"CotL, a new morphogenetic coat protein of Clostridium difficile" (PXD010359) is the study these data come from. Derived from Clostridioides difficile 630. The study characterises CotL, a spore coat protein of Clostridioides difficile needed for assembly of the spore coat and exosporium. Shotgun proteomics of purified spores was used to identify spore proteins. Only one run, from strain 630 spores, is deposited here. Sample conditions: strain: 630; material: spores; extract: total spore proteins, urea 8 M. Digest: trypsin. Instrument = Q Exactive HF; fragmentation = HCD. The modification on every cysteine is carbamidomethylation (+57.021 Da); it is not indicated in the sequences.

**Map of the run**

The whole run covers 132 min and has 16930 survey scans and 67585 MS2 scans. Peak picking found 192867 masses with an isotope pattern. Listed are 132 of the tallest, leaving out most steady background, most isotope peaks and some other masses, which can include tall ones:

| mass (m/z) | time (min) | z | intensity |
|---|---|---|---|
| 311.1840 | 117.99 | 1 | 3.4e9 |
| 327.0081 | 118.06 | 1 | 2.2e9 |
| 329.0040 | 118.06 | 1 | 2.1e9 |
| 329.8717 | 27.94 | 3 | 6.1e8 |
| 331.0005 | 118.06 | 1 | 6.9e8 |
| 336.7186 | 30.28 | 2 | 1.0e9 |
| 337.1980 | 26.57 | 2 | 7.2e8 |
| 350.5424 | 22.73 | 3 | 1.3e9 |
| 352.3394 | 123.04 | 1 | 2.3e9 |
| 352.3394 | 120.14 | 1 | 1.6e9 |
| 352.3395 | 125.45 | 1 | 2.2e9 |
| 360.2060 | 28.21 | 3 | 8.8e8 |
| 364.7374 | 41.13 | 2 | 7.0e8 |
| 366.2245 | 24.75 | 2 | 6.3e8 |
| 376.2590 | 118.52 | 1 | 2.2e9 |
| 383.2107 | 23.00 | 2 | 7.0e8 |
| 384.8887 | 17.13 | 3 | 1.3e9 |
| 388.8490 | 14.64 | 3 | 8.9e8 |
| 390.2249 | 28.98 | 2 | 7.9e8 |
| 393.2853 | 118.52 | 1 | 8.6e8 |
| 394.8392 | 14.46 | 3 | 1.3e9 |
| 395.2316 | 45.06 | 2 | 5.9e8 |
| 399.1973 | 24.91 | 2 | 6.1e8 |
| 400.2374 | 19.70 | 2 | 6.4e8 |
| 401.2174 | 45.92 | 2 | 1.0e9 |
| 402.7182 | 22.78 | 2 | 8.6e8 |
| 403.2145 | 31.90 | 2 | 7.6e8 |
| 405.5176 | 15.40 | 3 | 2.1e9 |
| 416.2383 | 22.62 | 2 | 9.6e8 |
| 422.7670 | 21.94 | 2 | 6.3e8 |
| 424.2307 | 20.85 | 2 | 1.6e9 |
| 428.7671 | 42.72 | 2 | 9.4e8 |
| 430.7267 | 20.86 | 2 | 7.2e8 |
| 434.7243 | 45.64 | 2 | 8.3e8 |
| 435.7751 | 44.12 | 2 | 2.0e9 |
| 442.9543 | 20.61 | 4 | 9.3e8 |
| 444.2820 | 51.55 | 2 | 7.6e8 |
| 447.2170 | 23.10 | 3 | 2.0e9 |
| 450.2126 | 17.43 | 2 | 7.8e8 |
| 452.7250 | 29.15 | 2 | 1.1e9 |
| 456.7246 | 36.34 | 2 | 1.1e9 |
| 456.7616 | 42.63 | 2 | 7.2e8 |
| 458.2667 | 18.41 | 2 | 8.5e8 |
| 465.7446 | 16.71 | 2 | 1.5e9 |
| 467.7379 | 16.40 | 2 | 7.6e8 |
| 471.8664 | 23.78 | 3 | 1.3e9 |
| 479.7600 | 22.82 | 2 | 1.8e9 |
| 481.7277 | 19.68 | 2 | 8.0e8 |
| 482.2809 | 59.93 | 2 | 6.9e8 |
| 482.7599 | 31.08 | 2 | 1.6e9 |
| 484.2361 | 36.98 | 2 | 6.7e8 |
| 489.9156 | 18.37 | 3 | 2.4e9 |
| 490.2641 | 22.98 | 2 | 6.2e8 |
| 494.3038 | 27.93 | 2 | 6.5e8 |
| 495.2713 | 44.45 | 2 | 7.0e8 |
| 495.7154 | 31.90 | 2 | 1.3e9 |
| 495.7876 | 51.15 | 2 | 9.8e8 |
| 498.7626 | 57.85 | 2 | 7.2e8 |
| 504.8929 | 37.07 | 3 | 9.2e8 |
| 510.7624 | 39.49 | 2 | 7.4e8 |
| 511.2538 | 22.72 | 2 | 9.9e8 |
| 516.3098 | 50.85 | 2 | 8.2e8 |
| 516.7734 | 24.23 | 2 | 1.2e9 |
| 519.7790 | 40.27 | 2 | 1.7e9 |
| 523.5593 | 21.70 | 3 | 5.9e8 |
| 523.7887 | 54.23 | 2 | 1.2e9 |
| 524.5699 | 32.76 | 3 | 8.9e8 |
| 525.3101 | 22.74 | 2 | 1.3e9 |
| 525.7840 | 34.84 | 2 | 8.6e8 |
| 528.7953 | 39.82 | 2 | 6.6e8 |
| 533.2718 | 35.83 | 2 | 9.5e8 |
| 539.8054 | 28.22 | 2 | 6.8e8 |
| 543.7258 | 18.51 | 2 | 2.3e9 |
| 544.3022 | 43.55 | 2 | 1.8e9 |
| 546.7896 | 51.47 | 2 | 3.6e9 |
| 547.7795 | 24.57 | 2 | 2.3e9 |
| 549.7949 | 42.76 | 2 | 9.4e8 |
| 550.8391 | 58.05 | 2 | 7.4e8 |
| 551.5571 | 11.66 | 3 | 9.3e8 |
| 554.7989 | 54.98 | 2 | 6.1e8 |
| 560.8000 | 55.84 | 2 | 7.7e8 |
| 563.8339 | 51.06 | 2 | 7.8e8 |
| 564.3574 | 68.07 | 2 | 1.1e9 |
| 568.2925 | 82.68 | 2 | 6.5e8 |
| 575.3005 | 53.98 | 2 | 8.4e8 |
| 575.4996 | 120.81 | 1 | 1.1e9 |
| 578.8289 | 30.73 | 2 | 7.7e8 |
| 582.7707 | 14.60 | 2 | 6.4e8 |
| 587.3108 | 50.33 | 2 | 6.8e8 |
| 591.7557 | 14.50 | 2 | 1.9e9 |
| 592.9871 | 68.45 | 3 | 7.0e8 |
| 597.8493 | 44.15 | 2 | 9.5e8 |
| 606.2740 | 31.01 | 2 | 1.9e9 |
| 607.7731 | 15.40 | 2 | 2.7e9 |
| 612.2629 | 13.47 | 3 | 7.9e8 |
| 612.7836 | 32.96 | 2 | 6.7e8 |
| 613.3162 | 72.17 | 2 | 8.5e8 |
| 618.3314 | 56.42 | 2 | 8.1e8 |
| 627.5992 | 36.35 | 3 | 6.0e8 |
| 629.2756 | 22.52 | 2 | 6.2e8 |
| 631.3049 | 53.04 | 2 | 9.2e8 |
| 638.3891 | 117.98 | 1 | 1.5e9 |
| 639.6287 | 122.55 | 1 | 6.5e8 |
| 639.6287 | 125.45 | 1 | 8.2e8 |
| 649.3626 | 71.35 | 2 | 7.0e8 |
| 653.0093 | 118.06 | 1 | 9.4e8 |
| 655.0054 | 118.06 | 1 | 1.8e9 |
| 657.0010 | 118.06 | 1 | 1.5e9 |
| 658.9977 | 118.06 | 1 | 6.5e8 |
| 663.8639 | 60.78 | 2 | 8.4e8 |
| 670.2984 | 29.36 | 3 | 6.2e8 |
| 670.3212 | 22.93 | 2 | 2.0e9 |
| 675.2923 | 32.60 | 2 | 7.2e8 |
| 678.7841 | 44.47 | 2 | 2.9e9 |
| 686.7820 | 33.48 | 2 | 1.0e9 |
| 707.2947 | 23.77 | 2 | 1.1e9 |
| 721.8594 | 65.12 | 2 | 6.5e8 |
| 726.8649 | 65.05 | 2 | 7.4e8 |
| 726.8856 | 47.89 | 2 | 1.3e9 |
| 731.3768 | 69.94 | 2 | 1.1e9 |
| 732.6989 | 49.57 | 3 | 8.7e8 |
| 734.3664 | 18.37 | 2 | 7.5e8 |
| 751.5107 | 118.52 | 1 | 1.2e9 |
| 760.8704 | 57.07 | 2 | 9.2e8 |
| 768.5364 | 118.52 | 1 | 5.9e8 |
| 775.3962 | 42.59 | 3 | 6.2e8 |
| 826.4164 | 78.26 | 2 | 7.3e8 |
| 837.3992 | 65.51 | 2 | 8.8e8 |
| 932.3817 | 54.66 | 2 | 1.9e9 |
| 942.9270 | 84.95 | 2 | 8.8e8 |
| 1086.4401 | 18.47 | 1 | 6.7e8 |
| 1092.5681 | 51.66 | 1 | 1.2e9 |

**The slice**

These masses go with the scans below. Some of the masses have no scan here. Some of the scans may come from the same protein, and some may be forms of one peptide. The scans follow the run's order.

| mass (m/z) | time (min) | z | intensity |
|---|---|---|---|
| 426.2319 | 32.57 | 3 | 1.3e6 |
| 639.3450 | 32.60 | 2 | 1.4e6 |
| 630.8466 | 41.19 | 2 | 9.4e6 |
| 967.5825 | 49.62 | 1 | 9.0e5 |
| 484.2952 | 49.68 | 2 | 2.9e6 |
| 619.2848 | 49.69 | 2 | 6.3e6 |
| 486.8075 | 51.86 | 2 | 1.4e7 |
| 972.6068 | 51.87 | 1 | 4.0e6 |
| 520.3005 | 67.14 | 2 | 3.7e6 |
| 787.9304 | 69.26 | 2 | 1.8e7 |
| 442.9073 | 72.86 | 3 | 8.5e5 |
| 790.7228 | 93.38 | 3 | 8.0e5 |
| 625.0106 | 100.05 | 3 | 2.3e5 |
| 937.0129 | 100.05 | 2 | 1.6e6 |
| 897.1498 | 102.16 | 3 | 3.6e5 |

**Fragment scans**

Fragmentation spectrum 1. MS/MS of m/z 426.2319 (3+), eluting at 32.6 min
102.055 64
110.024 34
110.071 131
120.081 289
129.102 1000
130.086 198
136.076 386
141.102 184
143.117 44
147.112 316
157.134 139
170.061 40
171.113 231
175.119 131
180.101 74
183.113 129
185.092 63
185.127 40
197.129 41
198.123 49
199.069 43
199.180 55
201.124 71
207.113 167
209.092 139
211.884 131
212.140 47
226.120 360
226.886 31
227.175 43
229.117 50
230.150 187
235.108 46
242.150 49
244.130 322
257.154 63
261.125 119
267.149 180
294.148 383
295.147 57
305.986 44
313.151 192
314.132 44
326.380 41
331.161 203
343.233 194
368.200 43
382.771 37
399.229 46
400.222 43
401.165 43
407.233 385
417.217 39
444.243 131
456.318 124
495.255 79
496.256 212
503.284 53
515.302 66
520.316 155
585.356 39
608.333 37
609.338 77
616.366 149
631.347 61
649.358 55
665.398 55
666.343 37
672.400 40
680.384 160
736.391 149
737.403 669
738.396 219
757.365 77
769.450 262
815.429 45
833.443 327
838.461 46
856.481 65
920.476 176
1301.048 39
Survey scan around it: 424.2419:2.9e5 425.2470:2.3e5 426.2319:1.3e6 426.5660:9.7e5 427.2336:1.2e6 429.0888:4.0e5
Proposed sequence: LDKSPSEIIM[Oxidation]K
P(correct): 99%
Source protein: Translation initiation factor IF-2 (infB, Q18BH4)
Annotated peaks: y1 (147.112); y2 (294.148); y3 (407.233); y4 (520.316); y5 (649.358); y6 (736.391); y7 (833.443); y8 (920.476); b2 (229.117); b4 (444.243); b7 (757.365); y1-H2O (129.102); y1-NH3 (130.086); y2-CH4SO (230.150); y3-CH4SO (343.233); y4-CH4SO (456.318); y4-NH3 (503.284); y5-CH4SO (585.356); y5-H2O (631.347); y7-CH4SO (769.450); y7-H2O (815.429); y8-CH4SO (856.481); a2 (201.124); int. DKS-H2O (313.151); int. PSE (314.132); int. DKS (331.161); int. KSPS (400.222); int. SPSE (401.165); immonium E (102.055)

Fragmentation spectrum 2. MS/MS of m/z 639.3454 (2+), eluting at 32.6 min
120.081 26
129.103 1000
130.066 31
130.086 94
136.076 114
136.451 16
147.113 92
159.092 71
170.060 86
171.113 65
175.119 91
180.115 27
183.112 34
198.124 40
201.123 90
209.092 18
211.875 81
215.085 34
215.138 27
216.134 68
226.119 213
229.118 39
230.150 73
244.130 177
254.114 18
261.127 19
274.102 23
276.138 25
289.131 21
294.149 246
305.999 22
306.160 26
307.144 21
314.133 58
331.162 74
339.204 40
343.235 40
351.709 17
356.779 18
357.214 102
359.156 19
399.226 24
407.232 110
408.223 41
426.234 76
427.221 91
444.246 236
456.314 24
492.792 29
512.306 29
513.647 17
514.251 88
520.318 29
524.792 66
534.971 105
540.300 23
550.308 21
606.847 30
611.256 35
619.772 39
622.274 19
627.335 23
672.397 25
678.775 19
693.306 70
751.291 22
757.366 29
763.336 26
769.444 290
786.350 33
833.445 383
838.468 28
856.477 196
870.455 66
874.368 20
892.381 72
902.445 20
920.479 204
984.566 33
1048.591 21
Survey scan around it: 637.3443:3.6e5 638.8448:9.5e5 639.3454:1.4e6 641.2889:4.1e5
Proposed sequence: LDKSPSEIIM[Oxidation]K with an M+1 precursor
P(correct): 99%
Source protein: Translation initiation factor IF-2 (infB, Q18BH4)
Annotated peaks: y1 (147.113); y2 (294.149); y3 (407.232); y4 (520.318); y7 (833.445); y8 (920.479); y9^2 (524.792); b2 (229.118); b3 (357.214); b4 (444.246); b8 (870.455); y1-H2O (129.103); y1-NH3 (130.086); y2-CH4SO (230.150); y2-H2O (276.138); y3-CH4SO (343.235); y6-CH4SO (672.397); y7-CH4SO (769.444); y7-H2O^2 (408.223); y8-CH4SO (856.477); y9-CH4SO^2 (492.792); b3-H2O (339.204); b4-H2O (426.234); b4-NH3 (427.221); b6-NH3^2 (306.160); a2 (201.123); p-CH4SO^2 (606.847); int. PSE (314.133); int. DKS (331.162); int. PSEII (540.300)

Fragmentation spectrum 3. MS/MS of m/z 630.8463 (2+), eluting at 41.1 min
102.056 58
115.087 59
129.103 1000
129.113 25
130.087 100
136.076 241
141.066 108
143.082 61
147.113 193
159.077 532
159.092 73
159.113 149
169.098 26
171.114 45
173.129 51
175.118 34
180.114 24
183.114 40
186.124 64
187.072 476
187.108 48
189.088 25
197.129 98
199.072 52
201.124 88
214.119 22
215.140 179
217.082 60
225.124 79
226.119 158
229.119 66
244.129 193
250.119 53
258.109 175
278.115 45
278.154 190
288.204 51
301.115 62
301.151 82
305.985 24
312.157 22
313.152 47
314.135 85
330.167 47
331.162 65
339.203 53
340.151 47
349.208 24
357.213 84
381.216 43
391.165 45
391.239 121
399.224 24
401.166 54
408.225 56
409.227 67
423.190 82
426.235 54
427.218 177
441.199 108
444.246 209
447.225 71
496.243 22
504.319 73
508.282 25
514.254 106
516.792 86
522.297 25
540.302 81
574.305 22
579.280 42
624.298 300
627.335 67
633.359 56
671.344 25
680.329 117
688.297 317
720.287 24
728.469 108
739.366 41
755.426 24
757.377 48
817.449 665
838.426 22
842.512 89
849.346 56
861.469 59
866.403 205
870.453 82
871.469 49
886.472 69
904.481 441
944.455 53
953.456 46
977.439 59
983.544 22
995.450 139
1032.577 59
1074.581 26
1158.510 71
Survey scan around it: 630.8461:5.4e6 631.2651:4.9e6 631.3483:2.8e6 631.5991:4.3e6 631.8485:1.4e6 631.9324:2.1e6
Against scan 1, the neutral mass is about 16.00 Da lighter. The peaks in common include scan 1's b2, b4, b7 and y1. Shifted by that mass: scan 1's y2 to 278.154, y3 to 391.239, y4 to 504.319, y5 to 633.359, y7 to 817.449.
Proposed sequence: LDKSPSEIIMK
P(correct): 99%
Source protein: Translation initiation factor IF-2 (infB, Q18BH4)
Annotated peaks: y1 (147.113); y2 (278.154); y3 (391.239); y4 (504.319); y5 (633.359); y7 (817.449); y7^2 (409.227); y8 (904.481); y9 (1032.577); y9^2 (516.792); y10^2 (574.305); b2 (229.119); b3 (357.213); b4 (444.246); b7 (757.377); b8 (870.453); b9 (983.544); y1-H2O (129.103); y1-NH3 (130.087); y8-H2O (886.472); y9-NH3^2 (508.282); b3-H2O (339.203); b4-H2O (426.235); b4-NH3 (427.218); b7-H2O (739.366); a2 (201.124); int. SEI-H2O (312.157); int. DKS-H2O (313.152); int. PSE (314.135); int. SEI (330.167); int. DKS (331.162); int. SPSE (401.166); int. PSEII (540.302); int. PSEIIM (671.344); immonium E (102.056)

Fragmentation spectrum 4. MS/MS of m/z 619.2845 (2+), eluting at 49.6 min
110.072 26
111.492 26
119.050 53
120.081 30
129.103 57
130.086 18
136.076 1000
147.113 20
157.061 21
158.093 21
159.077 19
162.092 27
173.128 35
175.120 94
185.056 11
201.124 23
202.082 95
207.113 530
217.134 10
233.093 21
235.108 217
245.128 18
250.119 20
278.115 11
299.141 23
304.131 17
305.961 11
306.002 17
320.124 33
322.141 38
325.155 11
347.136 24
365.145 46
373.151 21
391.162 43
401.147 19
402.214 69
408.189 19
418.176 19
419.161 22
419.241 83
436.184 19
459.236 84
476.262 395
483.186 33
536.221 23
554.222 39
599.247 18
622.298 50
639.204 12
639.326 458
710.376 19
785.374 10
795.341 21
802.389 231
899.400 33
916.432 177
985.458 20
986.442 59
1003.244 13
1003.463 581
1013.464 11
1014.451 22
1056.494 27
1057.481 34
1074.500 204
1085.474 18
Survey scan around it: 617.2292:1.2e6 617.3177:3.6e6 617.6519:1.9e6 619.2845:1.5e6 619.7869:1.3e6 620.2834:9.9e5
Proposed sequence: YASNYYGPFR
P(correct): 99%
Source protein: Delta-aminolevulinic acid dehydratase (hemB, Q180R7)
Annotated peaks: y1 (175.120); y3 (419.241); y4 (476.262); y5 (639.326); y6 (802.389); y7 (916.432); y8 (1003.463); y9 (1074.500); b2 (235.108); b3 (322.141); b4 (436.184); b5 (599.247); y1-NH3 (158.093); y3-NH3 (402.214); y4-NH3 (459.236); y5-NH3 (622.298); y7-NH3 (899.400); y8-H2O (985.458); y8-NH3 (986.442); y9-H2O (1056.494); y9-NH3 (1057.481); b3-H2O (304.131); b4-H2O (418.176); b4-NH3 (419.161); a2 (207.113); a4 (408.189); int. AS (159.077); int. SN (202.082); int. PF-CO (217.134); int. PF (245.128); int. NY-CO (250.119); int. NY (278.115); int. SNY-H2O (347.136); int. SNY (365.145); immonium F (120.081); immonium Y (136.076)

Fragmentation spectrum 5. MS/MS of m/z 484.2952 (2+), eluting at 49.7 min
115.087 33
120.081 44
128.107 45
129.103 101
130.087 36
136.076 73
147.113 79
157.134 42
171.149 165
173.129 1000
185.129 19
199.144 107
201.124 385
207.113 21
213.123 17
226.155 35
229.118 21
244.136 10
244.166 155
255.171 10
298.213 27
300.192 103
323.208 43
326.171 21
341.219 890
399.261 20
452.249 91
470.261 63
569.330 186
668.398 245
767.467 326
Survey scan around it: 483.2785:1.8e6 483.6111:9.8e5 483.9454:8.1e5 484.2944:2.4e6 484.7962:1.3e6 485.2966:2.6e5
Proposed sequence: SIVVVEPPK
P(correct): 99%
Source protein: Transcriptional regulator, DeoR family (CD630_07430, Q189T8)
Annotated peaks: y1 (147.113); y2 (244.166); y3 (341.219); y4 (470.261); y5 (569.330); y6 (668.398); y7 (767.467); b2 (201.124); b3 (300.192); b4 (399.261); y1-H2O (129.103); y1-NH3 (130.087); y2-H2O (226.155); y3-H2O (323.208); y4-H2O (452.249); a2 (173.129); int. VV-CO (171.149); int. VV (199.144); int. VE (229.118); int. VVV (298.213); int. VEP (326.171)

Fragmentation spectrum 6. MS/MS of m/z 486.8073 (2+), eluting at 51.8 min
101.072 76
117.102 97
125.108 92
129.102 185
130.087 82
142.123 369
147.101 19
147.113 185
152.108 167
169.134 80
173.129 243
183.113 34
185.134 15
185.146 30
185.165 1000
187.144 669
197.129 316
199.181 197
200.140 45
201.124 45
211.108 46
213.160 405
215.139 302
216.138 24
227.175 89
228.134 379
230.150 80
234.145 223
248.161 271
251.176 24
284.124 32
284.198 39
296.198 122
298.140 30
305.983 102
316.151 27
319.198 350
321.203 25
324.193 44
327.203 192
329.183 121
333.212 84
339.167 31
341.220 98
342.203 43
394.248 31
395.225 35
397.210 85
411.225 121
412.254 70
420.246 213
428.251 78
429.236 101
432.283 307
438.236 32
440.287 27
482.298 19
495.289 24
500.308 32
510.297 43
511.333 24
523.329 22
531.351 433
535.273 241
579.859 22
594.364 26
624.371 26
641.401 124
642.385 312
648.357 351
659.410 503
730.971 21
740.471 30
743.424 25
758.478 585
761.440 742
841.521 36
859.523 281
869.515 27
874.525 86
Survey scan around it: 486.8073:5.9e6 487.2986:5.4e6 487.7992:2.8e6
Proposed sequence: LTVQVLATK
P(correct): 99%
Source protein: Translation initiation factor IF-2 (infB, Q18BH4)
Annotated peaks: y1 (147.113); y2 (248.161); y3 (319.198); y4 (432.283); y5 (531.351); y6 (659.410); y7 (758.478); y8 (859.523); b2 (215.139); y1-H2O (129.102); y1-NH3 (130.087); y2-H2O (230.150); y6-H2O (641.401); y6-NH3 (642.385); y6-H2O^2 (321.203); y7-H2O (740.471); y8-H2O (841.521); b2-H2O (197.129); b3-H2O (296.198); b5-H2O (523.329); a2 (187.144); int. TV-CO (173.129); int. TV-H2O (183.113); int. VQ-CO (200.140); int. TV (201.124); int. VQ (228.134); int. VLA (284.198); int. VQV (327.203); int. TVQ (329.183); int. QVL (341.220); int. QVLA (412.254); int. TVQV (428.251); int. VQVL (440.287); immonium Q (101.072)
Probably co-isolated: VIIIDSVSK (2+), giving b2 (213.160); y2 (234.145); y3 (333.212); y4 (420.246); y5 (535.273); y6 (648.357); y7 (761.440); y8 (874.525)

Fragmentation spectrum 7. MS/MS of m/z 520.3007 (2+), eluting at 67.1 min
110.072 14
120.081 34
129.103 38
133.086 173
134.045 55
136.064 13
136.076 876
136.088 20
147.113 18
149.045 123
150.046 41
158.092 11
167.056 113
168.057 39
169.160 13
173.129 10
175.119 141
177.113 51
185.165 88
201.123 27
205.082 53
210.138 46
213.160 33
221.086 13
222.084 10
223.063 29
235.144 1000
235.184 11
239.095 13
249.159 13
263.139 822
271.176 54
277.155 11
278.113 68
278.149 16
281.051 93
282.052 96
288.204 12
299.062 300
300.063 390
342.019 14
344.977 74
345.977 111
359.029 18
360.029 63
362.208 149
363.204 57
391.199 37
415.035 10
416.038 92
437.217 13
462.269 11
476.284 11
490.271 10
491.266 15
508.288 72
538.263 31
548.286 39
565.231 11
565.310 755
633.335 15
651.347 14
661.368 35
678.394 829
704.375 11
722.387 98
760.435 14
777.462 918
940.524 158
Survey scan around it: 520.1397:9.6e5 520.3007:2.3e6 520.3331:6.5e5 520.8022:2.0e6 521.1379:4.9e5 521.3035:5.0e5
Proposed sequence: VYVLGGYLR
P(correct): 99%
Source protein: Transcriptional regulator, DeoR family (CD630_07430, Q189T8)
Annotated peaks: y1 (175.119); y2 (288.204); y4 (508.288); y5 (565.310); y6 (678.394); y7 (777.462); y8 (940.524); b2 (263.139); b3 (362.208); y1-NH3 (158.092); y2-NH3 (271.176); y4-NH3 (491.266); y5-NH3 (548.286); y6-NH3 (661.368); y7-NH3 (760.435); a2 (235.144); int. VL-CO (185.165); int. VL (213.160); int. YL-CO (249.159); int. YL (277.155); int. GGY (278.113); int. LGGY (391.199); immonium Y (136.076)

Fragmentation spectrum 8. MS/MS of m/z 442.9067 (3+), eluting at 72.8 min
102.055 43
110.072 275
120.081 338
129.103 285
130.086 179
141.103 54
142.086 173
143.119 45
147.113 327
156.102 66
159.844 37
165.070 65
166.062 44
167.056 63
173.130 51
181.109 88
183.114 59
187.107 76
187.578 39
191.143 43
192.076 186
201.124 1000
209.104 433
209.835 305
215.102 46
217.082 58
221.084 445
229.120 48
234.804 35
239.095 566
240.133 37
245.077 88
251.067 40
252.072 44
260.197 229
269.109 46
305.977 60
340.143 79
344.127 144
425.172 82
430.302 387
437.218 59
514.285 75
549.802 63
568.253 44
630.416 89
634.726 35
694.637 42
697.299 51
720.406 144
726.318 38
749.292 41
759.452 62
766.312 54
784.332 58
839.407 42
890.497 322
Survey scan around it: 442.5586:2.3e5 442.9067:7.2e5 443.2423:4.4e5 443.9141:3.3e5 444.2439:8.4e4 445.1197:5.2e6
Proposed sequence: DLAHMESIGLLK
P(correct): 99%
Source protein: Transcriptional regulator, DeoR family (CD630_07430, Q189T8)
Annotated peaks: y1 (147.113); y2 (260.197); y4 (430.302); y6 (630.416); y7 (759.452); y8 (890.497); y9^2 (514.285); y10^2 (549.802); b2 (229.120); b4 (437.218); b5 (568.253); b6 (697.299); b7 (784.332); y1-H2O (129.103); y1-NH3 (130.086); b6-H2O^2 (340.143); b7-H2O (766.312); a2 (201.124); int. AH-CO (181.109); int. AH (209.104); int. ES (217.082); int. HM (269.109); immonium E (102.055); immonium H (110.072)

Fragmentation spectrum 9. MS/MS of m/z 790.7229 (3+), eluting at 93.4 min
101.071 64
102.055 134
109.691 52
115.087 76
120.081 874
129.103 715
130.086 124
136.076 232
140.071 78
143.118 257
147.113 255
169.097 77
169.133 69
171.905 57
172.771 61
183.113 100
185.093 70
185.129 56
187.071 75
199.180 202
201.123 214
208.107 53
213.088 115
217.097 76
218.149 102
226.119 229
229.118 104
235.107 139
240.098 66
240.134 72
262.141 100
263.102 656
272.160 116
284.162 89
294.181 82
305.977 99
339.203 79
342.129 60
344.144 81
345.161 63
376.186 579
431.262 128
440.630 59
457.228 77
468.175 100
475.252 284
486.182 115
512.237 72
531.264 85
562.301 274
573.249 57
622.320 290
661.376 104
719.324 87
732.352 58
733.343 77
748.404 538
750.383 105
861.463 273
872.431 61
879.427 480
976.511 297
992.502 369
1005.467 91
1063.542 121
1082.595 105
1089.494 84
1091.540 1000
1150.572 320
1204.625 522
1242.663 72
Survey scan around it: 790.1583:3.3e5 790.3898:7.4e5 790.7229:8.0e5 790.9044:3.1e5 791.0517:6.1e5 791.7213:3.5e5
Proposed sequence: ETEGSFSGPLTLSAIEQFNVDK with an M+1 precursor
P(correct): 90%
Source protein: Transcriptional regulator, DeoR family (CD630_07430, Q189T8)
Annotated peaks: y1 (147.113); y2 (262.141); y4 (475.252); y5 (622.320); y6 (750.383); y7 (879.427); y8 (992.502); y9 (1063.542); y10 (1150.572); b10 (1005.467); y1-H2O (129.103); y1-NH3 (130.086); y6-NH3 (733.343); b2-H2O (213.088); b3-H2O (342.129); b5-H2O (486.182); a1 (102.055); int. LSA (272.160); immonium Q (101.071); immonium F (120.081)

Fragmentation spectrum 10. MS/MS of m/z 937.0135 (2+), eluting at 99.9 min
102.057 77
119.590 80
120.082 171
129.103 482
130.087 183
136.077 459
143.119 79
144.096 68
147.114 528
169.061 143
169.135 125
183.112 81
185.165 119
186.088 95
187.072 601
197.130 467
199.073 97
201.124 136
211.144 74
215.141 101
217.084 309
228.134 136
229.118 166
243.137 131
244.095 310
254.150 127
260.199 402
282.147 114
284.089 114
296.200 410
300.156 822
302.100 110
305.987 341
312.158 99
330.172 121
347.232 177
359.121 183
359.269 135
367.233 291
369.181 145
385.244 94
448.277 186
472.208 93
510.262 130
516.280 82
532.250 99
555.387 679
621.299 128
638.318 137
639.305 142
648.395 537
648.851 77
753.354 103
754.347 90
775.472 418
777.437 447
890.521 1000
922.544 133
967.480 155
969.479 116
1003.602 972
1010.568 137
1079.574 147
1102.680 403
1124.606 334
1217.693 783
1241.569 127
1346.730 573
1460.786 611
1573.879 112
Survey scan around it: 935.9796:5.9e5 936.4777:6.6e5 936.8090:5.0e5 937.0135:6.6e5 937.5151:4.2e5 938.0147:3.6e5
Proposed sequence: EGLLNEDVILESITSIK
P(correct): 99%
Source protein: Delta-aminolevulinic acid dehydratase (hemB, Q180R7)
Annotated peaks: y1 (147.114); y2 (260.199); y3 (347.232); y4 (448.277); y6 (648.395); y7 (777.437); y8 (890.521); y9 (1003.602); y10 (1102.680); y11 (1217.693); y12 (1346.730); y13 (1460.786); y14 (1573.879); b2 (187.072); b3 (300.156); y1-H2O (129.103); y1-NH3 (130.087); b2-H2O (169.061); b3-H2O (282.147); b5-NH3 (510.262); b6-H2O (638.318); b6-NH3 (639.305); b7-H2O (753.354); b10-NH3 (1079.574); a1 (102.057); int. SI-H2O (183.112); int. IT-H2O (197.130); int. ES-H2O (199.073); int. SI (201.124); int. IT (215.141); int. ES (217.084); int. LN (228.134); int. NE (244.095); int. NED (359.121); int. LNED (472.208)

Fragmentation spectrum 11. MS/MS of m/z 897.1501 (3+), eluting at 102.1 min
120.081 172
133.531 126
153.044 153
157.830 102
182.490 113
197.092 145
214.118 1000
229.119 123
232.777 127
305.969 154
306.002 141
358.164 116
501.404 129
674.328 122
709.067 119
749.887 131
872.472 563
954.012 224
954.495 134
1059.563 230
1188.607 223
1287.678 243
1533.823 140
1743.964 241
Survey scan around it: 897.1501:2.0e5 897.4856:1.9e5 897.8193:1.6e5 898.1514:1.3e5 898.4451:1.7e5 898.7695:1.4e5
Proposed sequence: VNVEDLIYPLFVVEGENIKEEIK
P(correct): 90%
Source protein: Delta-aminolevulinic acid dehydratase (hemB, Q180R7)
Annotated peaks: y9 (1059.563); y10 (1188.607); y11 (1287.678); y13 (1533.823); y15 (1743.964); y15^2 (872.472); y16^2 (954.012); b2 (214.118); b2-NH3 (197.092); int. VE (229.119); immonium F (120.081)

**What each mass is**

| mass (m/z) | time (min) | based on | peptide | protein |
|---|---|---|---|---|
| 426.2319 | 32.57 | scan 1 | LDKSPSEIIM[Oxidation]K | infB |
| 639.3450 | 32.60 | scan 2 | LDKSPSEIIM[Oxidation]K with an M+1 precursor | infB |
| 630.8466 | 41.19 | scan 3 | LDKSPSEIIMK | infB |
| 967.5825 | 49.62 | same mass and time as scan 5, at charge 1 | SIVVVEPPK | Transcriptional regulator, DeoR family (Q189T8) |
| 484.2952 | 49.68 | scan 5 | SIVVVEPPK | Transcriptional regulator, DeoR family (Q189T8) |
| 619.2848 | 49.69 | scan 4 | YASNYYGPFR | hemB |
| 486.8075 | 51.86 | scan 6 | LTVQVLATK | infB |
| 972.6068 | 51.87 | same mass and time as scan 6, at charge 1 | LTVQVLATK | infB |
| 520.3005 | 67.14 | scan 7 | VYVLGGYLR | Transcriptional regulator, DeoR family (Q189T8) |
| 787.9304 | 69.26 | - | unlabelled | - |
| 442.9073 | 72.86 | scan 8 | DLAHMESIGLLK | Transcriptional regulator, DeoR family (Q189T8) |
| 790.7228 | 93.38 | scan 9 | ETEGSFSGPLTLSAIEQFNVDK with an M+1 precursor | Transcriptional regulator, DeoR family (Q189T8) |
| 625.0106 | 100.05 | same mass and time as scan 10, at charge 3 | EGLLNEDVILESITSIK | hemB |
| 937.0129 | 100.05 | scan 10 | EGLLNEDVILESITSIK | hemB |
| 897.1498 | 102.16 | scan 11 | VNVEDLIYPLFVVEGENIKEEIK | hemB |

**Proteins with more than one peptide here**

- Scans 1, 2, 3 and 6: 2 peptides of Translation initiation factor IF-2 (infB, Q18BH4). These scans cover residues 68-87 of its 646 residues.
- Scans 4, 10 and 11: 3 peptides of Delta-aminolevulinic acid dehydratase (hemB, Q180R7). These scans cover residues 23-45, 194-203 and 284-300 of its 321 residues.
- Scans 5, 7, 8 and 9: 4 peptides of Transcriptional regulator, DeoR family (CD630_07430, Q189T8). These scans cover residues 39-50, 137-167 and 202-210 of its 254 residues.